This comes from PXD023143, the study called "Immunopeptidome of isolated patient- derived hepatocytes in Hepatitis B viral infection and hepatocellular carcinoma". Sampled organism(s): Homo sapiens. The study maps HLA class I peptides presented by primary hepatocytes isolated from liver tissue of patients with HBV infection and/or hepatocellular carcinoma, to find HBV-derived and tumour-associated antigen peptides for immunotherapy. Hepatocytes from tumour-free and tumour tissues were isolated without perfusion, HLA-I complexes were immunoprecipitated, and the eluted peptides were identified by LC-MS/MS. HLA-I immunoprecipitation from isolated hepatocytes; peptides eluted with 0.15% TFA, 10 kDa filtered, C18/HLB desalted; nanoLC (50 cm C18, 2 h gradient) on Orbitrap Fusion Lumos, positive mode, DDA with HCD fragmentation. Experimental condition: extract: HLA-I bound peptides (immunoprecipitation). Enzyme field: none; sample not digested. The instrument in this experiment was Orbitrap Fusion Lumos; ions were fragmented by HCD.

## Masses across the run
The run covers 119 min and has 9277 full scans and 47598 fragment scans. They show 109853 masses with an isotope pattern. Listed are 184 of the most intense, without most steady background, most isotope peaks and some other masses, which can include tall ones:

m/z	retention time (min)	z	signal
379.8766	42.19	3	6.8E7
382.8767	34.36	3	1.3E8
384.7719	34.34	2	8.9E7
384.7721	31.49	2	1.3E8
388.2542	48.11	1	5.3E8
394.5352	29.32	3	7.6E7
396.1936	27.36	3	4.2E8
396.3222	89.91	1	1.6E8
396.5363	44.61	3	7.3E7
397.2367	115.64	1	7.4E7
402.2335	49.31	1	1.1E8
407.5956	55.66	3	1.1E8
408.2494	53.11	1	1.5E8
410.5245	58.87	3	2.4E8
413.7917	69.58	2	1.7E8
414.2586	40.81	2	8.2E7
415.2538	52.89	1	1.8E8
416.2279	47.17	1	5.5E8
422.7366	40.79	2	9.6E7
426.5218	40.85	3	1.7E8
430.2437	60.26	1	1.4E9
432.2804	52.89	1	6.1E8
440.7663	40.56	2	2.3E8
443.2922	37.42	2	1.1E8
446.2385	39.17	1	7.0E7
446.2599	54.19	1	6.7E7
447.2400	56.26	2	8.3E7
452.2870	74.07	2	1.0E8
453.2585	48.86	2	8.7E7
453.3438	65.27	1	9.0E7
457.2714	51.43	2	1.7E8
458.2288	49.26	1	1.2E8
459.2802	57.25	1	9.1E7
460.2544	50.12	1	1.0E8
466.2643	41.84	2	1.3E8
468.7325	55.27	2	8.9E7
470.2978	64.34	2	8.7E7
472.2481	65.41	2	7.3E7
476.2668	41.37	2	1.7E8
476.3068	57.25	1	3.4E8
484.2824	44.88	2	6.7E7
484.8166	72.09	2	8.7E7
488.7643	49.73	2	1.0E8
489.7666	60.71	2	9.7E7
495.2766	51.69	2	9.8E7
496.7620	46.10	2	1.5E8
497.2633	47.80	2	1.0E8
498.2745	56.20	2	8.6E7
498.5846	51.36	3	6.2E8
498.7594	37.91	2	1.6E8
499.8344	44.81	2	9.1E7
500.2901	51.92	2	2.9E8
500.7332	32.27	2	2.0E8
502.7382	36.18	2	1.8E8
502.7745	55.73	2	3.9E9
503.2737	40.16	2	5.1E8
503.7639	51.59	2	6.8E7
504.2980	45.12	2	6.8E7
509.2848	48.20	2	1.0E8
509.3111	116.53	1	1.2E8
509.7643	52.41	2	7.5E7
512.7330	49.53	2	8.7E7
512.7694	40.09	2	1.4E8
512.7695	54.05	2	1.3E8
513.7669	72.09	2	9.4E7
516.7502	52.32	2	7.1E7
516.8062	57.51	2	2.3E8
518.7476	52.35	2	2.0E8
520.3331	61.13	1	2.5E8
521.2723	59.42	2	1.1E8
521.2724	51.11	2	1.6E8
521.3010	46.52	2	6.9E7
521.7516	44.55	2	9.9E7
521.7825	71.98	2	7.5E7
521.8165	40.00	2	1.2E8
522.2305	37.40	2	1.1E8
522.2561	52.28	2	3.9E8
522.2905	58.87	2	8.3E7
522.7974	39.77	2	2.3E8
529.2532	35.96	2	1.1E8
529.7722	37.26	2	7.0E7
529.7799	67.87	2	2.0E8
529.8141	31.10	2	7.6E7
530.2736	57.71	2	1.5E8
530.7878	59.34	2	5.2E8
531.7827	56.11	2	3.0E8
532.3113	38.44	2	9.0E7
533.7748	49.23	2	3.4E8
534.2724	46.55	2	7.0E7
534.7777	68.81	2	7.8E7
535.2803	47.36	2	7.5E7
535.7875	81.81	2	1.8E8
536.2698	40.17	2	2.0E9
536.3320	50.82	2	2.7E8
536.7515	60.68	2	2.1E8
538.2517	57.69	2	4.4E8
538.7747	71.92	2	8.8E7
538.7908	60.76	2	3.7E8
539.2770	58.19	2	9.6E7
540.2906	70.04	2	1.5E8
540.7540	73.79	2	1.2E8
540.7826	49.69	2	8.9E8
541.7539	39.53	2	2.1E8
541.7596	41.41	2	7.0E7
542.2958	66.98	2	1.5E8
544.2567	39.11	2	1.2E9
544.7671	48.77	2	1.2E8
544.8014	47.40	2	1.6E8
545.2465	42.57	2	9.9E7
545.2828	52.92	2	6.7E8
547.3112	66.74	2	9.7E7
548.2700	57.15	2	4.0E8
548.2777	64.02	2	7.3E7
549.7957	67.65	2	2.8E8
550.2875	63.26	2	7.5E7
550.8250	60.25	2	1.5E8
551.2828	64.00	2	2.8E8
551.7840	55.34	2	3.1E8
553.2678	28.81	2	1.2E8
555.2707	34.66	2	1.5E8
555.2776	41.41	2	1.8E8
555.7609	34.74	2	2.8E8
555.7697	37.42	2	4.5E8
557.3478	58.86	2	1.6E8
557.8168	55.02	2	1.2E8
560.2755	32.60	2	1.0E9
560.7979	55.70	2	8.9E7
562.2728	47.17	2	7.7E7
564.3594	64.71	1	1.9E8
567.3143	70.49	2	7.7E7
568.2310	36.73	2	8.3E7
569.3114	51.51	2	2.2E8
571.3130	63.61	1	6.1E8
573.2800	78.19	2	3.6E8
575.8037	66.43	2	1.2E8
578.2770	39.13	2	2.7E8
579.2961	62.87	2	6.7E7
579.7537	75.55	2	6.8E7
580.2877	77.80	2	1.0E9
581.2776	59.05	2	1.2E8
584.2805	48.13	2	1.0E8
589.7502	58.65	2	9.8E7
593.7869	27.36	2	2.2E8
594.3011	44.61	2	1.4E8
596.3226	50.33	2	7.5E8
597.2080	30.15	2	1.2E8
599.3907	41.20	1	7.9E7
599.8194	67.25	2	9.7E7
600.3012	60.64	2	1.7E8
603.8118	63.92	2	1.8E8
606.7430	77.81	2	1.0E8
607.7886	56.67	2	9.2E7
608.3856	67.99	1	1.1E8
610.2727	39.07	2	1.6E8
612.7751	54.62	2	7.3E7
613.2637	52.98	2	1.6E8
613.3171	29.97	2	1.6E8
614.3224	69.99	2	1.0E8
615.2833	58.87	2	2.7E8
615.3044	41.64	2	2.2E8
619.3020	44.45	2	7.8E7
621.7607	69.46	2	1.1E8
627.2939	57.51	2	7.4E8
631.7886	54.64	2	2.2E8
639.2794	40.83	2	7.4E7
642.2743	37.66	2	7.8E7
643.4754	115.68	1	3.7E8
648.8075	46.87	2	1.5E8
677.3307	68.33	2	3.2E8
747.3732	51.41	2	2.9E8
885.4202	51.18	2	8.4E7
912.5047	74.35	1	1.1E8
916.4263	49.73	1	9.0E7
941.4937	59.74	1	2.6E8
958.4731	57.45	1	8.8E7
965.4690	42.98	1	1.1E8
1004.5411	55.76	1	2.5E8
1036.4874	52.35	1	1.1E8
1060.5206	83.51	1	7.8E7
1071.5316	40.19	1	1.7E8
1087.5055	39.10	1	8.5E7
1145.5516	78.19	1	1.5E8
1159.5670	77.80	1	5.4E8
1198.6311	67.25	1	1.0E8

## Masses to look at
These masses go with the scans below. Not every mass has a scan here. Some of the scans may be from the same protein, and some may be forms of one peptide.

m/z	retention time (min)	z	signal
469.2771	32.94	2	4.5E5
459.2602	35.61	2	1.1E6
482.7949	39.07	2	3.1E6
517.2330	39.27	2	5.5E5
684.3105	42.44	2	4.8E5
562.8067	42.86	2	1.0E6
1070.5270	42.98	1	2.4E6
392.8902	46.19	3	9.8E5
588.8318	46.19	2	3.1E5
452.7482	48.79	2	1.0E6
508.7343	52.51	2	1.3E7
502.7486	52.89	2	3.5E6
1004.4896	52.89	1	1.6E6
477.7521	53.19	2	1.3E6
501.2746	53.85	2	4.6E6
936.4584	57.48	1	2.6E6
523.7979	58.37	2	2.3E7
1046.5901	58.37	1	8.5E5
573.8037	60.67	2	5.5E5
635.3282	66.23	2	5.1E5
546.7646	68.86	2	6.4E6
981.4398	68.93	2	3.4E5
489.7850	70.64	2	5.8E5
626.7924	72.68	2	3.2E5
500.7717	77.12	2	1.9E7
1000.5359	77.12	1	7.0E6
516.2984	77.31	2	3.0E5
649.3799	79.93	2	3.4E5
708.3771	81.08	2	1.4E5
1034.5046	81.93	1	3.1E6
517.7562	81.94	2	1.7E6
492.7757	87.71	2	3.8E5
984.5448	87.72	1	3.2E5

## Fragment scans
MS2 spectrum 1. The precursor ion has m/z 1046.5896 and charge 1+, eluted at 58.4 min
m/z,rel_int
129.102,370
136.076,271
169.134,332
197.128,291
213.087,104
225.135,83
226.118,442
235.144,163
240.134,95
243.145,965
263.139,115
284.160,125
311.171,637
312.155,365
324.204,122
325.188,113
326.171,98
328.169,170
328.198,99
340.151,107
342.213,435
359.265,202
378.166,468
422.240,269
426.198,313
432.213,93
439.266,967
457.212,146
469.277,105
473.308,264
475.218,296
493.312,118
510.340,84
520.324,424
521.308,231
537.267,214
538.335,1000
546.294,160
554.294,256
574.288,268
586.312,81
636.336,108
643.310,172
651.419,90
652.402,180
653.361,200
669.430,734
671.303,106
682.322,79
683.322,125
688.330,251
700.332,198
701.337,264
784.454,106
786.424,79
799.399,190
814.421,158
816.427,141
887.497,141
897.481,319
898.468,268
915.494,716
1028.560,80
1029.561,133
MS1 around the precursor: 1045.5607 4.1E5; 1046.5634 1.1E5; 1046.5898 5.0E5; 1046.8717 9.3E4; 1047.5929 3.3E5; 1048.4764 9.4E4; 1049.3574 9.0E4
Assignment: YVDPVNKVL, probability 0.99
Matched peaks:
mz,ion
538.335,int. PVNKV
439.266,int. PVNK
669.430,y6
915.494,b8
311.171,int. PVN
378.166,b3
342.213,int. VNK
312.155,int. VDP
897.481,b8-H2O
426.198,int. DPVN
475.218,b4
136.076,immonium Y
574.288,b5
898.468,b8-NH3
473.308,y4
688.330,b6
359.265,y3
799.399,b7-NH3
652.402,y6-NH3
235.144,a2
546.294,a5
457.212,b4-H2O
816.427,b7
887.497,a8
1029.561,precursor-NH3
263.139,b2
671.303,b6-NH3
784.454,y7

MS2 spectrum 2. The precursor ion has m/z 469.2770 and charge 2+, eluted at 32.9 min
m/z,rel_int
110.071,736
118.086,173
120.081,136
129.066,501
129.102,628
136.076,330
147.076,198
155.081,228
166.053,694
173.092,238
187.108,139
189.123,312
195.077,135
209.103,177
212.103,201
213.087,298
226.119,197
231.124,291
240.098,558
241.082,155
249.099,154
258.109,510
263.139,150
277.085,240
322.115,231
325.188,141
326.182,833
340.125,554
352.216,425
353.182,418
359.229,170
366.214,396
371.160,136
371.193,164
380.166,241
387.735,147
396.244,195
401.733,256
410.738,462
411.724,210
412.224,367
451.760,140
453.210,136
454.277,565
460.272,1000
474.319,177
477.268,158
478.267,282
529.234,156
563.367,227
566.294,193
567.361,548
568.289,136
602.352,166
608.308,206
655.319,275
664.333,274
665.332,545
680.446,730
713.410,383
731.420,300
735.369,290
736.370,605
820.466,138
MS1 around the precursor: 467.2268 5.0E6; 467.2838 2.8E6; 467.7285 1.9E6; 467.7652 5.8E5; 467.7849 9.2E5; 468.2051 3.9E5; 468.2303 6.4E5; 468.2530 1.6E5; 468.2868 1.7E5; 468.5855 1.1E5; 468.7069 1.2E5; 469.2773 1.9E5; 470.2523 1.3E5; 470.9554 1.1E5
Assignment: EQLIKHAV, probability 0.99
Matched peaks:
mz,ion
460.272,precursor-H2O 2+
326.182,y3
110.071,immonium H
680.446,y6
454.277,y4
240.098,b2-H2O
567.361,y5
258.109,b2
410.738,b7 2+
353.182,b3-H2O
366.214,b6-H2O 2+
189.123,y2
731.420,b6-H2O
401.733,b7-H2O 2+
396.244,y7-NH3 2+
209.103,int. HA
118.086,y1
371.193,b3
241.082,b2-NH3
820.466,b7

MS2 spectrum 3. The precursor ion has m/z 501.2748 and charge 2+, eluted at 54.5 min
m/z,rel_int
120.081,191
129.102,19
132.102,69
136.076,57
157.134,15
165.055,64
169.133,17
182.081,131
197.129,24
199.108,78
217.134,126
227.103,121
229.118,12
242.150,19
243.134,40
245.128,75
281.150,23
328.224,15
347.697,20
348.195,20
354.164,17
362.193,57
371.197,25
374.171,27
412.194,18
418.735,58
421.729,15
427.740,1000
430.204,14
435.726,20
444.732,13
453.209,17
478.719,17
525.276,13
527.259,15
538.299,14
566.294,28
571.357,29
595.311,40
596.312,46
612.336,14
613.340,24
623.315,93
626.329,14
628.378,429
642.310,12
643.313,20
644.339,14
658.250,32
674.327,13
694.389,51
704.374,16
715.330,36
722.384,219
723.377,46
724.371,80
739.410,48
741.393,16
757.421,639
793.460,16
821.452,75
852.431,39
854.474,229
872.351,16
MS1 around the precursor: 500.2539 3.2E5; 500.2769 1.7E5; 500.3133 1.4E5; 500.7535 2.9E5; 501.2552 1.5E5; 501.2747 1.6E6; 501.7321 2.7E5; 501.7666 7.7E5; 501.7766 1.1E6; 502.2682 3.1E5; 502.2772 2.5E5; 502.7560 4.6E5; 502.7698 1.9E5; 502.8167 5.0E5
Assignment: FPEGSRPVL, probability 0.99
Matched peaks:
mz,ion
427.740,y8 2+
757.421,y7
628.378,y6
854.474,y8
120.081,immonium F
217.134,a2
227.103,int. PE
199.108,int. PE-CO
245.128,b2
132.102,y1
418.735,y8-H2O 2+
739.410,y7-H2O
852.431,b8-H2O
571.357,y5
374.171,b3
197.129,int. PV
435.726,b8 2+
169.133,int. PV-CO
328.224,y3
527.259,int. PEGSR
430.204,int. EGSR
674.327,b6
Probably co-isolated: VTDHLGVVY, 2+, precursor 501.77. Ions: y1 182.081, y2 281.150, b4 453.209, b5 566.294, b6 623.315, b7 722.384, b8 821.452

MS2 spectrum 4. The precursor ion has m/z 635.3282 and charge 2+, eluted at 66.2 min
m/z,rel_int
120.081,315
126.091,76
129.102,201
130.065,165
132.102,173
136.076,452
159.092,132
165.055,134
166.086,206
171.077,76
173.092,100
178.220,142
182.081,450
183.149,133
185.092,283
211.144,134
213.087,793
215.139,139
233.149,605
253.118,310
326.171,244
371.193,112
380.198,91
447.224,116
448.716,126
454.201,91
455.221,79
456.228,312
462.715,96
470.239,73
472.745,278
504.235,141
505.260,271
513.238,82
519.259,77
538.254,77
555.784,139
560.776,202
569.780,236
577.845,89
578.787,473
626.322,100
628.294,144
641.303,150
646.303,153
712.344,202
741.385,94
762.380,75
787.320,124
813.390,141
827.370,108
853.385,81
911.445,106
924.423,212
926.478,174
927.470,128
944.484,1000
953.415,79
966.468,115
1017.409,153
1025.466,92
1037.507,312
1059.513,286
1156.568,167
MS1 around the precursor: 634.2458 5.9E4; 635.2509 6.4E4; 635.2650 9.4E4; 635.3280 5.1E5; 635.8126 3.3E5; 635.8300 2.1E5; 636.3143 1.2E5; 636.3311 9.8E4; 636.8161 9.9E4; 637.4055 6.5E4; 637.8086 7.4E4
Assignment: IPDPDKNWATL, probability 0.99
Matched peaks:
mz,ion
944.484,y8
213.087,int. PD
233.149,y2
578.787,y10 2+
1037.507,b9
1059.513,y9
185.092,int. PD-CO
472.745,y8 2+
326.171,b3
569.780,b10 2+
712.344,int. PDKNWA
560.776,b10-H2O 2+
926.478,y8-H2O
132.102,y1
1156.568,y10
641.303,int. PDKNW
215.139,y2-H2O
211.144,b2
183.149,a2
159.092,immonium W
966.468,b8
626.322,precursor-H2O 2+
173.092,int. AT
455.221,int. PDKN
519.259,b9 2+
538.254,b5
762.380,b7-H2O

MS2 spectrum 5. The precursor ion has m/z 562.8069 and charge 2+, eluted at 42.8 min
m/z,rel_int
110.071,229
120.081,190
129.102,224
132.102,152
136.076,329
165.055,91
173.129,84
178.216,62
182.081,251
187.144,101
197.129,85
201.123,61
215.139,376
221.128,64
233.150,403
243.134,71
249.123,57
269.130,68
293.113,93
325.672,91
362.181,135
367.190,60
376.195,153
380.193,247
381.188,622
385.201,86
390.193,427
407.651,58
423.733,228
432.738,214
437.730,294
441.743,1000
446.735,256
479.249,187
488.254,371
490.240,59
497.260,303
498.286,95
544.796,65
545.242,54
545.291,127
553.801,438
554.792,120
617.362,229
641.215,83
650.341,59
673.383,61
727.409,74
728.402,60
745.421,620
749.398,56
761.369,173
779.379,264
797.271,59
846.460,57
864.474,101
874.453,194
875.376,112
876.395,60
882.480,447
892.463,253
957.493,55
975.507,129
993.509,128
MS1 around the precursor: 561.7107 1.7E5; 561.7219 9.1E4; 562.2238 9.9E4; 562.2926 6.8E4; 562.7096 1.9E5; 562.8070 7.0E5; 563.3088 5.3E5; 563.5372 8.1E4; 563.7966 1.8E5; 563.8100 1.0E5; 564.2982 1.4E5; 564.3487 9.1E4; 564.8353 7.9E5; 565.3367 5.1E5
Assignment: ELHQRDITI, probability 0.99
Matched peaks:
mz,ion
441.743,y7 2+
381.188,b6-H2O 2+
745.421,y6
882.480,y7
553.801,precursor-H2O 2+
390.193,b6 2+
233.150,y2
215.139,a2
488.254,b8-H2O 2+
497.260,b8 2+
437.730,b7-H2O 2+
779.379,b6
446.735,b7 2+
892.463,b7
380.193,b3
110.071,immonium H
617.362,y5
432.738,y7-H2O 2+
874.453,b7-H2O
761.369,b6-H2O
132.102,y1
362.181,b3-H2O
975.507,b8-H2O
993.509,b8
864.474,y7-H2O
498.286,y8 2+
727.409,y6-H2O
243.134,b2
490.240,b4-H2O

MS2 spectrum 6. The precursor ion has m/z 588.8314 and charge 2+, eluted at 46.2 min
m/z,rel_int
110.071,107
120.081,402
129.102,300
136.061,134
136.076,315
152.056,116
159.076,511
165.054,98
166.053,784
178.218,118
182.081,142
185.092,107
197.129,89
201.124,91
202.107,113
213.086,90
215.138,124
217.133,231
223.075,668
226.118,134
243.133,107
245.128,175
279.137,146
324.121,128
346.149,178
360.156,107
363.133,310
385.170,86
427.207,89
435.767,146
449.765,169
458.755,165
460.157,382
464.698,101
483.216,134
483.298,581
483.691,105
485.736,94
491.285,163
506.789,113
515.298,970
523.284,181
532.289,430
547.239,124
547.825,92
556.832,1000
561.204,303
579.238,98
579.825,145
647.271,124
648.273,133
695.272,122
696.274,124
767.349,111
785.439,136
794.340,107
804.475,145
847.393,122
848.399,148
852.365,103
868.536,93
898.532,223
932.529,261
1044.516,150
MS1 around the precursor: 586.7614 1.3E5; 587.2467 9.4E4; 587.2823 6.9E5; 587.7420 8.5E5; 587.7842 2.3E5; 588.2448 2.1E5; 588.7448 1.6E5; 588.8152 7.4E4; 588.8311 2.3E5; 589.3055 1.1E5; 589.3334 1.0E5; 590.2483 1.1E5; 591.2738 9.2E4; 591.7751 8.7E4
Assignment: FPQQRKIM[+15.9949]L, probability 0.99
Matched peaks:
mz,ion
556.832,precursor-CH4SO 2+
515.298,y8 2+
483.298,y8-CH4SO 2+
120.081,immonium F
932.529,y7
217.133,a2
898.532,b7
523.284,b8 2+
245.128,b2
449.765,b7 2+
279.137,y2
804.475,y6
579.825,precursor-H2O 2+
785.439,b6
215.138,y2-CH4SO
506.789,y8-NH3 2+
868.536,y7-CH4SO

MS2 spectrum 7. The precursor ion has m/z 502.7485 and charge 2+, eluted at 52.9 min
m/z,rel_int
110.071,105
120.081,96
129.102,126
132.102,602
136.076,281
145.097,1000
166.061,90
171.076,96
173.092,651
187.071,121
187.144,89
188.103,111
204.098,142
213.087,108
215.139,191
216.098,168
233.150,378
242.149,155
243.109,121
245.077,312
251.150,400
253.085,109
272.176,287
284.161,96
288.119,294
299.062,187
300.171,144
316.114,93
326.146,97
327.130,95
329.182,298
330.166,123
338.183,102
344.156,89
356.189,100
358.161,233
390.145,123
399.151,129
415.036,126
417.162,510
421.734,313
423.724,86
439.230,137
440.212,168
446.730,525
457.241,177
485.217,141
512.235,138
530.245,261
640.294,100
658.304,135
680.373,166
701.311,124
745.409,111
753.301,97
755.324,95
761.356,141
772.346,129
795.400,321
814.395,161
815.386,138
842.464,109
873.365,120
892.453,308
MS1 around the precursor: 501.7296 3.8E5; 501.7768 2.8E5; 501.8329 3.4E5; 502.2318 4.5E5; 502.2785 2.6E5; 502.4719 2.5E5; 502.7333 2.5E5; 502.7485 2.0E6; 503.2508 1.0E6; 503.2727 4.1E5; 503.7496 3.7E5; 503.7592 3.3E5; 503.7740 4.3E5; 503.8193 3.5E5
Assignment: TADEIQNTL, probability 0.99
Matched peaks:
mz,ion
145.097,a2
173.092,b2
132.102,y1
417.162,b4
233.150,y2
245.077,int. DE
329.182,y3-H2O
288.119,b3
530.245,b5
358.161,int. DEI
215.139,y2-H2O
457.241,y4-H2O
216.098,int. NT
814.395,y7-H2O
242.149,int. IQ
512.235,b5-H2O
815.386,y7-NH3
658.304,b6
399.151,b4-H2O
772.346,b7
330.166,y3-NH3
243.109,int. QN
187.071,int. AD
188.103,int. NT-CO
640.294,b6-H2O
326.146,int. QNT-H2O
755.324,b7-NH3
316.114,int. ADE
344.156,int. QNT

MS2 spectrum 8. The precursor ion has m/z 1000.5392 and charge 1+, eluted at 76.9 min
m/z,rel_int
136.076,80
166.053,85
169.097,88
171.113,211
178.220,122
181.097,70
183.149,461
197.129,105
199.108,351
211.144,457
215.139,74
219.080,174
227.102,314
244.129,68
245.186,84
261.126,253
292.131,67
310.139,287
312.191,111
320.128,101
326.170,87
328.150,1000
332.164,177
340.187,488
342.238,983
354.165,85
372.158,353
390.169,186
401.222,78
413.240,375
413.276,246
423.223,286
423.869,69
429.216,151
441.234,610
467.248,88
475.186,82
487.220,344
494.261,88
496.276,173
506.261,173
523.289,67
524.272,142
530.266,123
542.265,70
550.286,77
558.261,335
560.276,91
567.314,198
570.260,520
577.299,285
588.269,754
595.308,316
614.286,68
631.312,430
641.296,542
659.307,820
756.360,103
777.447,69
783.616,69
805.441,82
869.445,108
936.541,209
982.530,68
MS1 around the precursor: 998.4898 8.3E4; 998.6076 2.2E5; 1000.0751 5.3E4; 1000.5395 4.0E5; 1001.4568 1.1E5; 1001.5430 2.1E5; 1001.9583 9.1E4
Assignment: TPEIM[+15.9949]APIL, probability 0.99
Matched peaks:
mz,ion
328.150,b3
342.238,y3
659.307,b6
588.269,b5
441.234,b4
641.296,b6-H2O
570.260,b5-H2O
340.187,int. PEI
183.149,int. PI-CO
211.144,int. PI
631.312,a6
413.240,a4
372.158,int. EIM[+15.9949]-H2O
199.108,b2
487.220,int. PEIM[+15.9949]
558.261,int. PEIM[+15.9949]A
595.308,b6-CH4SO
227.102,int. PE
423.223,b4-H2O
261.126,int. IM[+15.9949]
413.276,y4
171.113,a2
936.541,precursor-CH4SO
390.169,int. EIM[+15.9949]
332.164,int. IM[+15.9949]A
219.080,int. M[+15.9949]A
429.216,int. IM[+15.9949]AP
524.272,b5-CH4SO
869.445,b8
756.360,b7
560.276,a5
169.097,int. AP
245.186,y2
805.441,b8-CH4SO
982.530,precursor-H2O

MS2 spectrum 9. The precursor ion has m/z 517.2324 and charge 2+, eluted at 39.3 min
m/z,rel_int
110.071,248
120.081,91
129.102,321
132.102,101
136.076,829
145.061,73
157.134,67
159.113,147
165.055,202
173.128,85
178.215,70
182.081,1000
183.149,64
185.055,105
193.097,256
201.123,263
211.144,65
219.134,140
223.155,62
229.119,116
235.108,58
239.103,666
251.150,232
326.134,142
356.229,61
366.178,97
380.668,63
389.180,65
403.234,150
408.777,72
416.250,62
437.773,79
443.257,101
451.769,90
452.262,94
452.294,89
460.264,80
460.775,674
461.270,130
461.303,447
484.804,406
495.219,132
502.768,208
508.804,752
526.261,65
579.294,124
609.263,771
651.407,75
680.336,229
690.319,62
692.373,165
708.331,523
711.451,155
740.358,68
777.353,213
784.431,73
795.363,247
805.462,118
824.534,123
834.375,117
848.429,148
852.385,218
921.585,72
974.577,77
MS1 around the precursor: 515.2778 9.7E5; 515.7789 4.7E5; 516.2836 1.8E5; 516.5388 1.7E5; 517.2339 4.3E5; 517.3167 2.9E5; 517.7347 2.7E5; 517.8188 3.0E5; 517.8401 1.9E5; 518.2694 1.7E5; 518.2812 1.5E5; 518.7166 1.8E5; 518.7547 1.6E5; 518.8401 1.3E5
Assignment: HLDENVSGY, probability 0.99
Matched peaks:
mz,ion
182.081,y1
136.076,immonium Y
609.263,b5
239.103,y2
708.331,b6
201.123,int. LD-CO
110.071,immonium H
795.363,b7
251.150,b2
680.336,a6
852.385,b8
777.353,b7-H2O
326.134,y3
495.219,b4
834.375,b8-H2O
229.119,int. LD
366.178,b3
145.061,int. SG
389.180,b7-H2O 2+
223.155,a2
690.319,b6-H2O

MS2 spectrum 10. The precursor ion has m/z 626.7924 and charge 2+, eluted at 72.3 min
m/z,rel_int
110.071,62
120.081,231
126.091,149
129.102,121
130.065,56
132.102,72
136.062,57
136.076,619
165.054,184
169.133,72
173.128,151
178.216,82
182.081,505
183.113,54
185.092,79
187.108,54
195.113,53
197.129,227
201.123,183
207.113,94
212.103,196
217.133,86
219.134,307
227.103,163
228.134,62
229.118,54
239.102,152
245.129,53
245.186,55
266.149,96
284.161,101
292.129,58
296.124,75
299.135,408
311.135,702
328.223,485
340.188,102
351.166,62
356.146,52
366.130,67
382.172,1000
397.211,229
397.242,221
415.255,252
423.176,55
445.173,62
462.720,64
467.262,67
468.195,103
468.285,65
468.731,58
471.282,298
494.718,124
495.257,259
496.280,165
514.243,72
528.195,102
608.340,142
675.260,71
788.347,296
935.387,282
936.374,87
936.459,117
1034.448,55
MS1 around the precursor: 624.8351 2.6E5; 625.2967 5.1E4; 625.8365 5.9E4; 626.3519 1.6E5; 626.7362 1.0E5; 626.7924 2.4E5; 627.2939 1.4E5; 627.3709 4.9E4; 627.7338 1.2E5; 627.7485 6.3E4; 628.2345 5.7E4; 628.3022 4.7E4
Assignment: FPEEGDIM[+15.9949]VTV, probability 0.90
Matched peaks:
mz,ion
219.134,y2
788.347,b7
935.387,b8
120.081,immonium F
201.123,y2-H2O
217.133,a2
675.260,b6
1034.448,b9
245.129,b2

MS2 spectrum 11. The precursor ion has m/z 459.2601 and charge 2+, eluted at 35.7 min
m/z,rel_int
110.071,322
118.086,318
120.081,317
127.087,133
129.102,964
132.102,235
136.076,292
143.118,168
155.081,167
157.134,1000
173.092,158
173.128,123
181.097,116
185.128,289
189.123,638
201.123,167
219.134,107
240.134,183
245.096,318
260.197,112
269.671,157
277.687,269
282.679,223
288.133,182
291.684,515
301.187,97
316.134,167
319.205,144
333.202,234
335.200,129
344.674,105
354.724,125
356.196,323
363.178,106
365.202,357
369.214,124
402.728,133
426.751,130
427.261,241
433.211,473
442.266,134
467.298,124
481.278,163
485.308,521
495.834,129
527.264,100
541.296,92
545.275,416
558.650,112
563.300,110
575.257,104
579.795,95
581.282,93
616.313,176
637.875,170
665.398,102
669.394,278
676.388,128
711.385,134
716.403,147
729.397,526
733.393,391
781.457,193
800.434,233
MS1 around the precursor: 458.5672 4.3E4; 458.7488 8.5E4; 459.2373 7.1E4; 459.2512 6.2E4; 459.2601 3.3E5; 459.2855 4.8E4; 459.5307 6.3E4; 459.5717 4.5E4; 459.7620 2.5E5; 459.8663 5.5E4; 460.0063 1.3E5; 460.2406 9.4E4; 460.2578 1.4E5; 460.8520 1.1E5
Assignment: AIKATPM[+15.9949]AV, probability 0.99
Matched peaks:
mz,ion
157.134,a2
189.123,y2
729.397,b7
485.308,b5
291.684,b6 2+
433.211,y4
733.393,y7
365.202,b7 2+
356.196,b7-H2O 2+
245.096,int. PM[+15.9949]
118.086,y1
185.128,b2
669.394,y7-CH4SO
427.261,precursor-CH4SO 2+
800.434,b8
282.679,b6-H2O 2+
316.134,int. PM[+15.9949]A
155.081,int. AT-H2O
173.092,int. AT
711.385,b7-H2O
467.298,b5-H2O
369.214,y4-CH4SO
665.398,b7-CH4SO
301.187,int. KAT
541.296,y6-CH4SO

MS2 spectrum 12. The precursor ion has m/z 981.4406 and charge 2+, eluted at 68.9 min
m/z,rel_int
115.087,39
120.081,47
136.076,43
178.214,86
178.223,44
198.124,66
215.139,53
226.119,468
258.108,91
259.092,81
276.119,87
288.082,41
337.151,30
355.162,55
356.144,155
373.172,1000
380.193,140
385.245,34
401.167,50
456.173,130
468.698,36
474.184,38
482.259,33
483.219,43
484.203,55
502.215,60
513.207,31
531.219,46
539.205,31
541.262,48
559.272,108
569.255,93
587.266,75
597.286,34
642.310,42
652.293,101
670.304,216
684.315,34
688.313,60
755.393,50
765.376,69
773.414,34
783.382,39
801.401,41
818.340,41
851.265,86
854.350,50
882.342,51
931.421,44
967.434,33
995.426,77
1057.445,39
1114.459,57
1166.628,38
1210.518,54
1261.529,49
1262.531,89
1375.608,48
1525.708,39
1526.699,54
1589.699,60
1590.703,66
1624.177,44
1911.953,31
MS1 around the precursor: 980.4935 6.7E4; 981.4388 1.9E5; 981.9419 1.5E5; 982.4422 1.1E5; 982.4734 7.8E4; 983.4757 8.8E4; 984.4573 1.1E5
Assignment: none found

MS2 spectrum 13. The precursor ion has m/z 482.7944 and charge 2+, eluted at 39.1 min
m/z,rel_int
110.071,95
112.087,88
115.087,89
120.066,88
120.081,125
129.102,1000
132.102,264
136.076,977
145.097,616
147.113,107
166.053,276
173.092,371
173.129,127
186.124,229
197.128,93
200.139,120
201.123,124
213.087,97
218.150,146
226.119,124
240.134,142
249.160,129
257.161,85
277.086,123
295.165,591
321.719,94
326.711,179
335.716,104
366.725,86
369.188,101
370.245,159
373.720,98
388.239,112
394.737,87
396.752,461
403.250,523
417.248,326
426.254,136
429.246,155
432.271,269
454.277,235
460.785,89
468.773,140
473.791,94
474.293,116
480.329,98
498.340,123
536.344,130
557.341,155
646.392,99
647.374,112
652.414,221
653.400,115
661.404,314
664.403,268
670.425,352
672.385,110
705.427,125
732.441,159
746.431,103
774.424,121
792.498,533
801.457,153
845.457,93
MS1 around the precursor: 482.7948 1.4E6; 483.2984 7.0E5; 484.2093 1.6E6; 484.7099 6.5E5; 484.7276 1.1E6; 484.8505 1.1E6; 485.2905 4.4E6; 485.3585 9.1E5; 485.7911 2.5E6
Assignment: TAKQKLYL, probability 0.99
Matched peaks:
mz,ion
136.076,immonium Y
145.097,a2
295.165,y2
792.498,y6
396.752,y6 2+
173.092,b2
670.425,b6
417.248,b7 2+
432.271,y7 2+
664.403,y5
132.102,y1
652.414,b6-H2O
326.711,b6-H2O 2+
370.245,int. QKL
429.246,b4
557.341,b5
536.344,y4
498.340,int. KQKL
200.139,int. AK
653.400,b6-NH3
647.374,y5-NH3
388.239,y6-NH3 2+
335.716,b6 2+
473.791,precursor-H2O 2+
257.161,int. KQ

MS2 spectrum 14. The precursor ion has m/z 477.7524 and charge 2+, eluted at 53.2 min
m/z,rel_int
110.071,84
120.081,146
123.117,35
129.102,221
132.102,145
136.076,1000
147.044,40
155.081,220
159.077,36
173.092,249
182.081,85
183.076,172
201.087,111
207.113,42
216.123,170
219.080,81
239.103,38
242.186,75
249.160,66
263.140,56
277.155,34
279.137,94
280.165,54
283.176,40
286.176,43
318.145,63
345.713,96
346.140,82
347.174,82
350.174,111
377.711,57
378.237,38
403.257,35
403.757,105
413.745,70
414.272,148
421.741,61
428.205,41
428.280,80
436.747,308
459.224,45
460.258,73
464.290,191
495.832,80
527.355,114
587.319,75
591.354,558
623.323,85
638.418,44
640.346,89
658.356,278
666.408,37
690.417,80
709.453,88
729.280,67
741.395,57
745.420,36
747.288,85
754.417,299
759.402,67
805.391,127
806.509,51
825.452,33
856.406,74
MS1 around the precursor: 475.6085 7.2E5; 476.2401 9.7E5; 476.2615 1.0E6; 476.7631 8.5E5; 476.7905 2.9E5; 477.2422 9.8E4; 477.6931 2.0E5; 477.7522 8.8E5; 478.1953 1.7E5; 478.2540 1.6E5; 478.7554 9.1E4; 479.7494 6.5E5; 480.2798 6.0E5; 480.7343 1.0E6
Assignment: EAYLKAM[+15.9949]L, probability 0.99
Matched peaks:
mz,ion
136.076,immonium Y
591.354,y5
754.417,y6
658.356,b6-H2O
173.092,a2
183.076,b2-H2O
414.272,y4-CH4SO
132.102,y1
805.391,b7-H2O
527.355,y5-CH4SO
350.174,y3
201.087,b2
345.713,y6-CH4SO 2+
279.137,y2
346.140,b3-H2O
347.174,int. KAM[+15.9949]
219.080,int. AM[+15.9949]
690.417,y6-CH4SO
242.186,int. LK
587.319,b5-H2O
460.258,y4-H2O
759.402,b7-CH4SO
249.160,int. YL-CO
377.711,y6 2+
459.224,b4-H2O
286.176,y3-CH4SO
277.155,int. YL
825.452,y7

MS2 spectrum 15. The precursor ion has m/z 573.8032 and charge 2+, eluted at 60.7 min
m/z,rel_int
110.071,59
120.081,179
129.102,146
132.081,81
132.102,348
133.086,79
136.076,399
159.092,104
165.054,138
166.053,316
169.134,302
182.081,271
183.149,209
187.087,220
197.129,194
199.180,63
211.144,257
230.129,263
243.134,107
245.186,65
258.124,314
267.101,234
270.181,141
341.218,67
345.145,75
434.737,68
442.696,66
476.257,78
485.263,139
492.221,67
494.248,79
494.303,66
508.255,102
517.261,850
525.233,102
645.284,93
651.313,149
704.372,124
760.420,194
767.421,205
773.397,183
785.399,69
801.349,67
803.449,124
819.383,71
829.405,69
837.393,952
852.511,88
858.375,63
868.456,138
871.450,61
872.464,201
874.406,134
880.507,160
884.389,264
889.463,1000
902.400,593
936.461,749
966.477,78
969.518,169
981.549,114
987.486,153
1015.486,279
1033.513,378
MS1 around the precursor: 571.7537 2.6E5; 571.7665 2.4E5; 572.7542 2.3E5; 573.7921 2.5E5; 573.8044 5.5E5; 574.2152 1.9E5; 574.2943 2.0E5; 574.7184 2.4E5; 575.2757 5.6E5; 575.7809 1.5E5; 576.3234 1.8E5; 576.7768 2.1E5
Assignment: LPVWREVTM[+15.9949], probability 0.99
Matched peaks:
mz,ion
837.393,y6
517.261,y8 2+
936.461,y7
1033.513,y8
166.053,y1
211.144,b2
267.101,y2
183.149,a2
767.421,int. PVWREV
872.464,y7-CH4SO
773.397,y6-CH4SO
969.518,y8-CH4SO
880.507,b7
651.313,y5
485.263,y8-CH4SO 2+
981.549,b8
159.092,immonium W
508.255,y8-H2O 2+
852.511,a7
819.383,y6-H2O

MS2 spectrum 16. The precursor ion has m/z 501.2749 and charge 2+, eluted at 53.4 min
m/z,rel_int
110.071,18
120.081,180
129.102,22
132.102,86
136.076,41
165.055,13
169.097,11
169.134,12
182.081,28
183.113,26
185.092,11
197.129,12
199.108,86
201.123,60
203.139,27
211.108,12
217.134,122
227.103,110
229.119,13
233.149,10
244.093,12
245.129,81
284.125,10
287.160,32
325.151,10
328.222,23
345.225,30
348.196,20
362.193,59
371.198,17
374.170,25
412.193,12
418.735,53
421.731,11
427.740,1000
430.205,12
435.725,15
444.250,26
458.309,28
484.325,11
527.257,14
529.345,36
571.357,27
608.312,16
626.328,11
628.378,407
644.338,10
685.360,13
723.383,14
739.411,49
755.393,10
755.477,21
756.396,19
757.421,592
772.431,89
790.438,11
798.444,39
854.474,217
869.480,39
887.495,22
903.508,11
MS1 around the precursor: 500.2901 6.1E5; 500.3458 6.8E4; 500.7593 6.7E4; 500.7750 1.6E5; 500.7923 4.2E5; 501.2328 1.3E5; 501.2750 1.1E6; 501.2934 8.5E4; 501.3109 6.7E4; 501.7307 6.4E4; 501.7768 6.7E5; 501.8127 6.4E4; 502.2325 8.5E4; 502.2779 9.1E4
Same precursor as scan 3. Shared peaks include that scan's b8 2+, y1, y3, y5, y6, y7, y8 and y8 2+.
Assignment: FPEGSRPVL, probability 0.99
Matched peaks:
mz,ion
427.740,y8 2+
757.421,y7
628.378,y6
854.474,y8
120.081,immonium F
217.134,a2
227.103,int. PE
132.102,y1
199.108,int. PE-CO
245.129,b2
418.735,y8-H2O 2+
739.411,y7-H2O
571.357,y5
374.170,b3
328.222,y3
435.725,b8 2+
527.257,int. PEGSR
430.205,int. EGSR
197.129,int. PV
169.134,int. PV-CO
484.325,y4
284.125,int. PEG

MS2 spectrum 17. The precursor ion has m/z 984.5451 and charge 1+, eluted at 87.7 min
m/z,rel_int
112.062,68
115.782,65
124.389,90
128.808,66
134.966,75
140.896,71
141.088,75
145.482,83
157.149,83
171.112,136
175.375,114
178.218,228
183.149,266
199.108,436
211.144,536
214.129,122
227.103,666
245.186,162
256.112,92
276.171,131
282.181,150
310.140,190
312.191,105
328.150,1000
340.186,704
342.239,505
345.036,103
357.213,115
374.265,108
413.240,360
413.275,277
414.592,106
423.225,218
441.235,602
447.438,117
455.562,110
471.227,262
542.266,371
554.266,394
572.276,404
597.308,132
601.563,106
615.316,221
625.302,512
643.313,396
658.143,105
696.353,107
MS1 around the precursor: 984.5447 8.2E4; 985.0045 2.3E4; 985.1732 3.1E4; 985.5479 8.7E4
Compared with scan 8, this peptide measures about 15.99 Da lighter. Shared peaks include scan 8's b2, b3, b4, y2, y3 and y4. Moved by the same mass: that scan's b5 to 572.276, b6 to 643.313.
Assignment: TPEIMAPIL, probability 0.99
Matched peaks:
mz,ion
328.150,b3
340.186,int. PEI
227.103,int. PE
441.235,b4
211.144,int. PI
625.302,b6-H2O
342.239,y3
199.108,b2
572.276,b5
643.313,b6
554.266,b5-H2O
542.266,int. PEIMA
413.240,a4
413.275,y4
183.149,int. PI-CO
471.227,int. PEIM
615.316,a6
423.225,b4-H2O
245.186,y2
282.181,int. API
171.112,a2

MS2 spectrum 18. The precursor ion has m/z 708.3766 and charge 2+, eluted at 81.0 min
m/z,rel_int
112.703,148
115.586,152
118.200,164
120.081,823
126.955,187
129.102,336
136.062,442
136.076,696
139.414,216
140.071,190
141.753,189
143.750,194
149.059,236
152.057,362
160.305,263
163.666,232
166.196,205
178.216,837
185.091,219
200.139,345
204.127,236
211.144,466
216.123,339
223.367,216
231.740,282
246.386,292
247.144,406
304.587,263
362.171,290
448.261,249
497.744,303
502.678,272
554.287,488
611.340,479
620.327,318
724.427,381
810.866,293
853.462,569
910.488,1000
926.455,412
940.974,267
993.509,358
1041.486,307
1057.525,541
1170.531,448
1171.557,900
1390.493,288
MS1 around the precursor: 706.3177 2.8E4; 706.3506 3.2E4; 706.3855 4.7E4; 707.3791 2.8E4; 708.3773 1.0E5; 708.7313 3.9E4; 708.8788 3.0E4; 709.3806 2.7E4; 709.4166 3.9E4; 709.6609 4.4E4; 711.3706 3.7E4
Assignment: IPIGTEIEGM[+15.9949]NIL, probability 0.99
Matched peaks:
mz,ion
910.488,b9
1171.557,b11
853.462,b8
1057.525,b10
611.340,b6
211.144,b2
724.427,b7

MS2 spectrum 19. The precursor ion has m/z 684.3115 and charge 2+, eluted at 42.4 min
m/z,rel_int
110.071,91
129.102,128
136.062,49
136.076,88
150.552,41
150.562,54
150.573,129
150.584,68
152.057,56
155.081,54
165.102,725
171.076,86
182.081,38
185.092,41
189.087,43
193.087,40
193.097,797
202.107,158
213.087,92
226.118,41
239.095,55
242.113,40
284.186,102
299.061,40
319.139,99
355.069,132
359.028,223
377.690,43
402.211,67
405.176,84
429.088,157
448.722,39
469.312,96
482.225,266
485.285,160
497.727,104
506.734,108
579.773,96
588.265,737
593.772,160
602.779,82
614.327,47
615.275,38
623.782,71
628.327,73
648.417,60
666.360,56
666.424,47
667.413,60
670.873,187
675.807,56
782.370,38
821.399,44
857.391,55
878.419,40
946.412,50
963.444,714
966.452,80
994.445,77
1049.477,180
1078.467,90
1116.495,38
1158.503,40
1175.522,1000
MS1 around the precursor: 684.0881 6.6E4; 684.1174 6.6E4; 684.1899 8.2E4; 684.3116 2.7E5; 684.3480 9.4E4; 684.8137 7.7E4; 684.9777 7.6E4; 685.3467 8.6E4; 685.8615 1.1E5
Assignment: unknown

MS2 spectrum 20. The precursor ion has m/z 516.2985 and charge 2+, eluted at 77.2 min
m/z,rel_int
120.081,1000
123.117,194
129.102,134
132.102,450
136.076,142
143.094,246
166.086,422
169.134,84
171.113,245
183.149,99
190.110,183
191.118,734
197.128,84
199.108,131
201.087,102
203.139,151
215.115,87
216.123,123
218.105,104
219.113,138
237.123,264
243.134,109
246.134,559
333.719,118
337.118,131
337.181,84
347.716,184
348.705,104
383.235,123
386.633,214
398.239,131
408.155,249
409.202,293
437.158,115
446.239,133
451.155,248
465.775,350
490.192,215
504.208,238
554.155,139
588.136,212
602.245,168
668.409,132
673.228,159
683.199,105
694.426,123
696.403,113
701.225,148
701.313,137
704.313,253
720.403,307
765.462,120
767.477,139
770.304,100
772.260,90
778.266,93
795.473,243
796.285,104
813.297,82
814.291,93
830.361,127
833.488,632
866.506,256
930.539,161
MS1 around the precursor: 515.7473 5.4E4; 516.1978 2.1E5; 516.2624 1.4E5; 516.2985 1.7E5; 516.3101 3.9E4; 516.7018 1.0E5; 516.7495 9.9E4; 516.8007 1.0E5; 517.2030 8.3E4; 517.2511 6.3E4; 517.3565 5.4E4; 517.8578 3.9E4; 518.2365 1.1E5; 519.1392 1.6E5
Assignment: TPLDRLVAF, probability 0.99
Matched peaks:
mz,ion
120.081,immonium F
833.488,y7
166.086,y1
465.775,y8 2+
720.403,y6
237.123,y2
866.506,b8
171.113,a2
795.473,b7
930.539,y8
767.477,a7
219.113,y2-H2O
668.409,a6
199.108,b2
398.239,b7 2+
694.426,int. PLDRLV
696.403,b6
348.705,b6 2+

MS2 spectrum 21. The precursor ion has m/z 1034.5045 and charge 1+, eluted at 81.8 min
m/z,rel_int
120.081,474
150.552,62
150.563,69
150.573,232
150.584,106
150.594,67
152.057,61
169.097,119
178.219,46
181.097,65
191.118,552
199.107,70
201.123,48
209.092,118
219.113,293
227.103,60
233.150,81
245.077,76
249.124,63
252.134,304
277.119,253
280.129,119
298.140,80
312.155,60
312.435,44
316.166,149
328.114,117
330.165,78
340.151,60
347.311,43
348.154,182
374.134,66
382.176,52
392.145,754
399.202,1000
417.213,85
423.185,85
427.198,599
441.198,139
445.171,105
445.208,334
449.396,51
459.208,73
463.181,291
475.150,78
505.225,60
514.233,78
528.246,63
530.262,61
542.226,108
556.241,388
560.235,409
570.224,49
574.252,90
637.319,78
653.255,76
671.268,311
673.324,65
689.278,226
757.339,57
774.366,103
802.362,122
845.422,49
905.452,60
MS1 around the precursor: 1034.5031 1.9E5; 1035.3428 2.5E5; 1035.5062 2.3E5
Assignment: EPAFEDITL, probability 0.99
Matched peaks:
mz,ion
392.145,int. FED
427.198,b4-H2O
120.081,immonium F
560.235,int. PAFED
556.241,b5-H2O
445.208,b4
671.268,b6-H2O
463.181,int. AFED
689.278,b6
348.154,int. AFE
316.166,int. PAF
802.362,b7
774.366,a7
574.252,b5
417.213,a4
233.150,y2
298.140,b3
330.165,int. DIT
459.208,int. EDIT
199.107,a2
374.134,int. FED-H2O
673.324,int. PAFEDI
505.225,int. FEDI
312.155,int. DIT-H2O
227.103,b2

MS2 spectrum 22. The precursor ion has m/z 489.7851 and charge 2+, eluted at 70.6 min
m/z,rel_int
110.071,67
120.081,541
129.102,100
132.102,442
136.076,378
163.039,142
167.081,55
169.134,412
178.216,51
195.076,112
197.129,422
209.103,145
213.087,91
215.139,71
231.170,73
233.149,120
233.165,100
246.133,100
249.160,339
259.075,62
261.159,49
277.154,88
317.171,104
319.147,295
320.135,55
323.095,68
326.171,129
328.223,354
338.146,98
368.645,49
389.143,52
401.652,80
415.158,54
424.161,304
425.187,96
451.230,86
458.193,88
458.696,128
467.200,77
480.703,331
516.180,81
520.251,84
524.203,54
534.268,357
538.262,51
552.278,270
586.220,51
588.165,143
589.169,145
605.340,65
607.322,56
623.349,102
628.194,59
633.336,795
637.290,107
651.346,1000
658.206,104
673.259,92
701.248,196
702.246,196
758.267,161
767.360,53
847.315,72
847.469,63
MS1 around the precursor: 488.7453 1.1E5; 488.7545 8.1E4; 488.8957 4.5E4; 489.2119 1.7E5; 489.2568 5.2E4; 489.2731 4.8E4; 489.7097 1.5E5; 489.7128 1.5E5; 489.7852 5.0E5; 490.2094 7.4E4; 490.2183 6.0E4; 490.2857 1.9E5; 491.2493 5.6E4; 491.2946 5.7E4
Assignment: HAELTVPVL, probability 0.99
Matched peaks:
mz,ion
651.346,b6
633.336,b6-H2O
132.102,y1
534.268,b5-H2O
328.223,y3
552.278,b5
209.103,b2
317.171,b6-H2O 2+
623.349,a6
338.146,b3
451.230,b4
231.170,y2
110.071,immonium H
847.469,b8
320.135,b3-H2O

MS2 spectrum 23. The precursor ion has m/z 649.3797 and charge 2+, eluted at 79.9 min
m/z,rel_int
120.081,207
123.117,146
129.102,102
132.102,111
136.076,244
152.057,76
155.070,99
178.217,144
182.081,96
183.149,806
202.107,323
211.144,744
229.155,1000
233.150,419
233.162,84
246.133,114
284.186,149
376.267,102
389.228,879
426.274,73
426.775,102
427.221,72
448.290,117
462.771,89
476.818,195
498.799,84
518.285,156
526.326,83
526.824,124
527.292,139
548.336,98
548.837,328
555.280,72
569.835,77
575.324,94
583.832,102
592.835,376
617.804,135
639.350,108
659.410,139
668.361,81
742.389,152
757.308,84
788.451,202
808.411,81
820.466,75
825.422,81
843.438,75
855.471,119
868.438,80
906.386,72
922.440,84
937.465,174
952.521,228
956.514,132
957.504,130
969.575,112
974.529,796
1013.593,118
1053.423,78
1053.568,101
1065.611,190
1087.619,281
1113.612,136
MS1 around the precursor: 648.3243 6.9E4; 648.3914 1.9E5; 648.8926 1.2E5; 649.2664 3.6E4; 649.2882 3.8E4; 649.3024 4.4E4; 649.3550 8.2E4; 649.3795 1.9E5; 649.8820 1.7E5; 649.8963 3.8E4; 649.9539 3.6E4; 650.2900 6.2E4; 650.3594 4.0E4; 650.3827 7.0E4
Assignment: LPIWEKANLTL, probability 0.99
Matched peaks:
mz,ion
183.149,a2
974.529,y8
211.144,b2
233.150,y2
592.835,y10 2+
1087.619,y9
952.521,b8
788.451,y7
1065.611,b9
659.410,y6
956.514,y8-H2O
957.504,y8-NH3
132.102,y1
639.350,b5
583.832,b10 2+
575.324,b10-NH3 2+
820.466,b7-H2O

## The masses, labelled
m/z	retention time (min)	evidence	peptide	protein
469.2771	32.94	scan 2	EQLIKHAV	APPBP2
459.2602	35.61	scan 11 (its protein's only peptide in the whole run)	AIKATPM[+15.9949]AV	FAR2 (rests on one peptide)
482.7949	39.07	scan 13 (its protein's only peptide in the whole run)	TAKQKLYL	CFHR1 (rests on one peptide)
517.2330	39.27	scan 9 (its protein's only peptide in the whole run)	HLDENVSGY	HGFAC (rests on one peptide)
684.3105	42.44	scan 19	unknown	-
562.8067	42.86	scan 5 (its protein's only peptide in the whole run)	ELHQRDITI	CEP63 (rests on one peptide)
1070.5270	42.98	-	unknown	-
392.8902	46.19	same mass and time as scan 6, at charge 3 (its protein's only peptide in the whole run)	FPQQRKIM[+15.9949]L	DTNB (rests on one peptide)
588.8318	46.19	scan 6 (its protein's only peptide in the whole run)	FPQQRKIM[+15.9949]L	DTNB (rests on one peptide)
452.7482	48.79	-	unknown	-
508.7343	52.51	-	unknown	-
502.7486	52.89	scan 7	TADEIQNTL	ADRM1
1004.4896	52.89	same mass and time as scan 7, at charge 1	TADEIQNTL	ADRM1
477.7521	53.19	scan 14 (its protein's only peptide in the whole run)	EAYLKAM[+15.9949]L	CAD (rests on one peptide)
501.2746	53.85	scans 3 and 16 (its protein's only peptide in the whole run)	FPEGSRPVL	UGT3A1 (rests on one peptide)
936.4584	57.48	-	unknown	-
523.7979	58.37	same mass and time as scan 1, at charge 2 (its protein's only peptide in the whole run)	YVDPVNKVL	PDPK1 (rests on one peptide)
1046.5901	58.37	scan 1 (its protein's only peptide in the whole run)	YVDPVNKVL	PDPK1 (rests on one peptide)
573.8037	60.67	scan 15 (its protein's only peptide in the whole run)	LPVWREVTM[+15.9949]	TTYH2 (rests on one peptide)
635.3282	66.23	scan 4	IPDPDKNWATL	NFKB1
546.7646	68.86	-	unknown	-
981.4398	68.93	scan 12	unknown	-
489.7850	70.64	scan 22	HAELTVPVL	ABHD8
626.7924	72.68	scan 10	FPEEGDIM[+15.9949]VTV	BOD1L1
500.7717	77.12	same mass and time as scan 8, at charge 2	TPEIM[+15.9949]APIL	ADRM1
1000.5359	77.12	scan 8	TPEIM[+15.9949]APIL	ADRM1
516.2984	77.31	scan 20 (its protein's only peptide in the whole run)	TPLDRLVAF	GET1 (rests on one peptide)
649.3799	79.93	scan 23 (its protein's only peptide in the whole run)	LPIWEKANLTL	ASNSD1 (rests on one peptide)
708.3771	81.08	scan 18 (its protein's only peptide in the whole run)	IPIGTEIEGM[+15.9949]NIL	SLC1A4 (rests on one peptide)
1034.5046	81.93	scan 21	EPAFEDITL	PRPF40A
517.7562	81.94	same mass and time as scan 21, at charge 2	EPAFEDITL	PRPF40A
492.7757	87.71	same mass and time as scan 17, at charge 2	TPEIMAPIL	ADRM1
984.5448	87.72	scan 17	TPEIMAPIL	ADRM1

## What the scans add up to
- Scans 7, 8 and 17: 2 peptides of Proteasomal ubiquitin receptor ADRM1 (ADRM1, Q16186). These scans cover residues 293-301 and 323-331 of its 407 residues.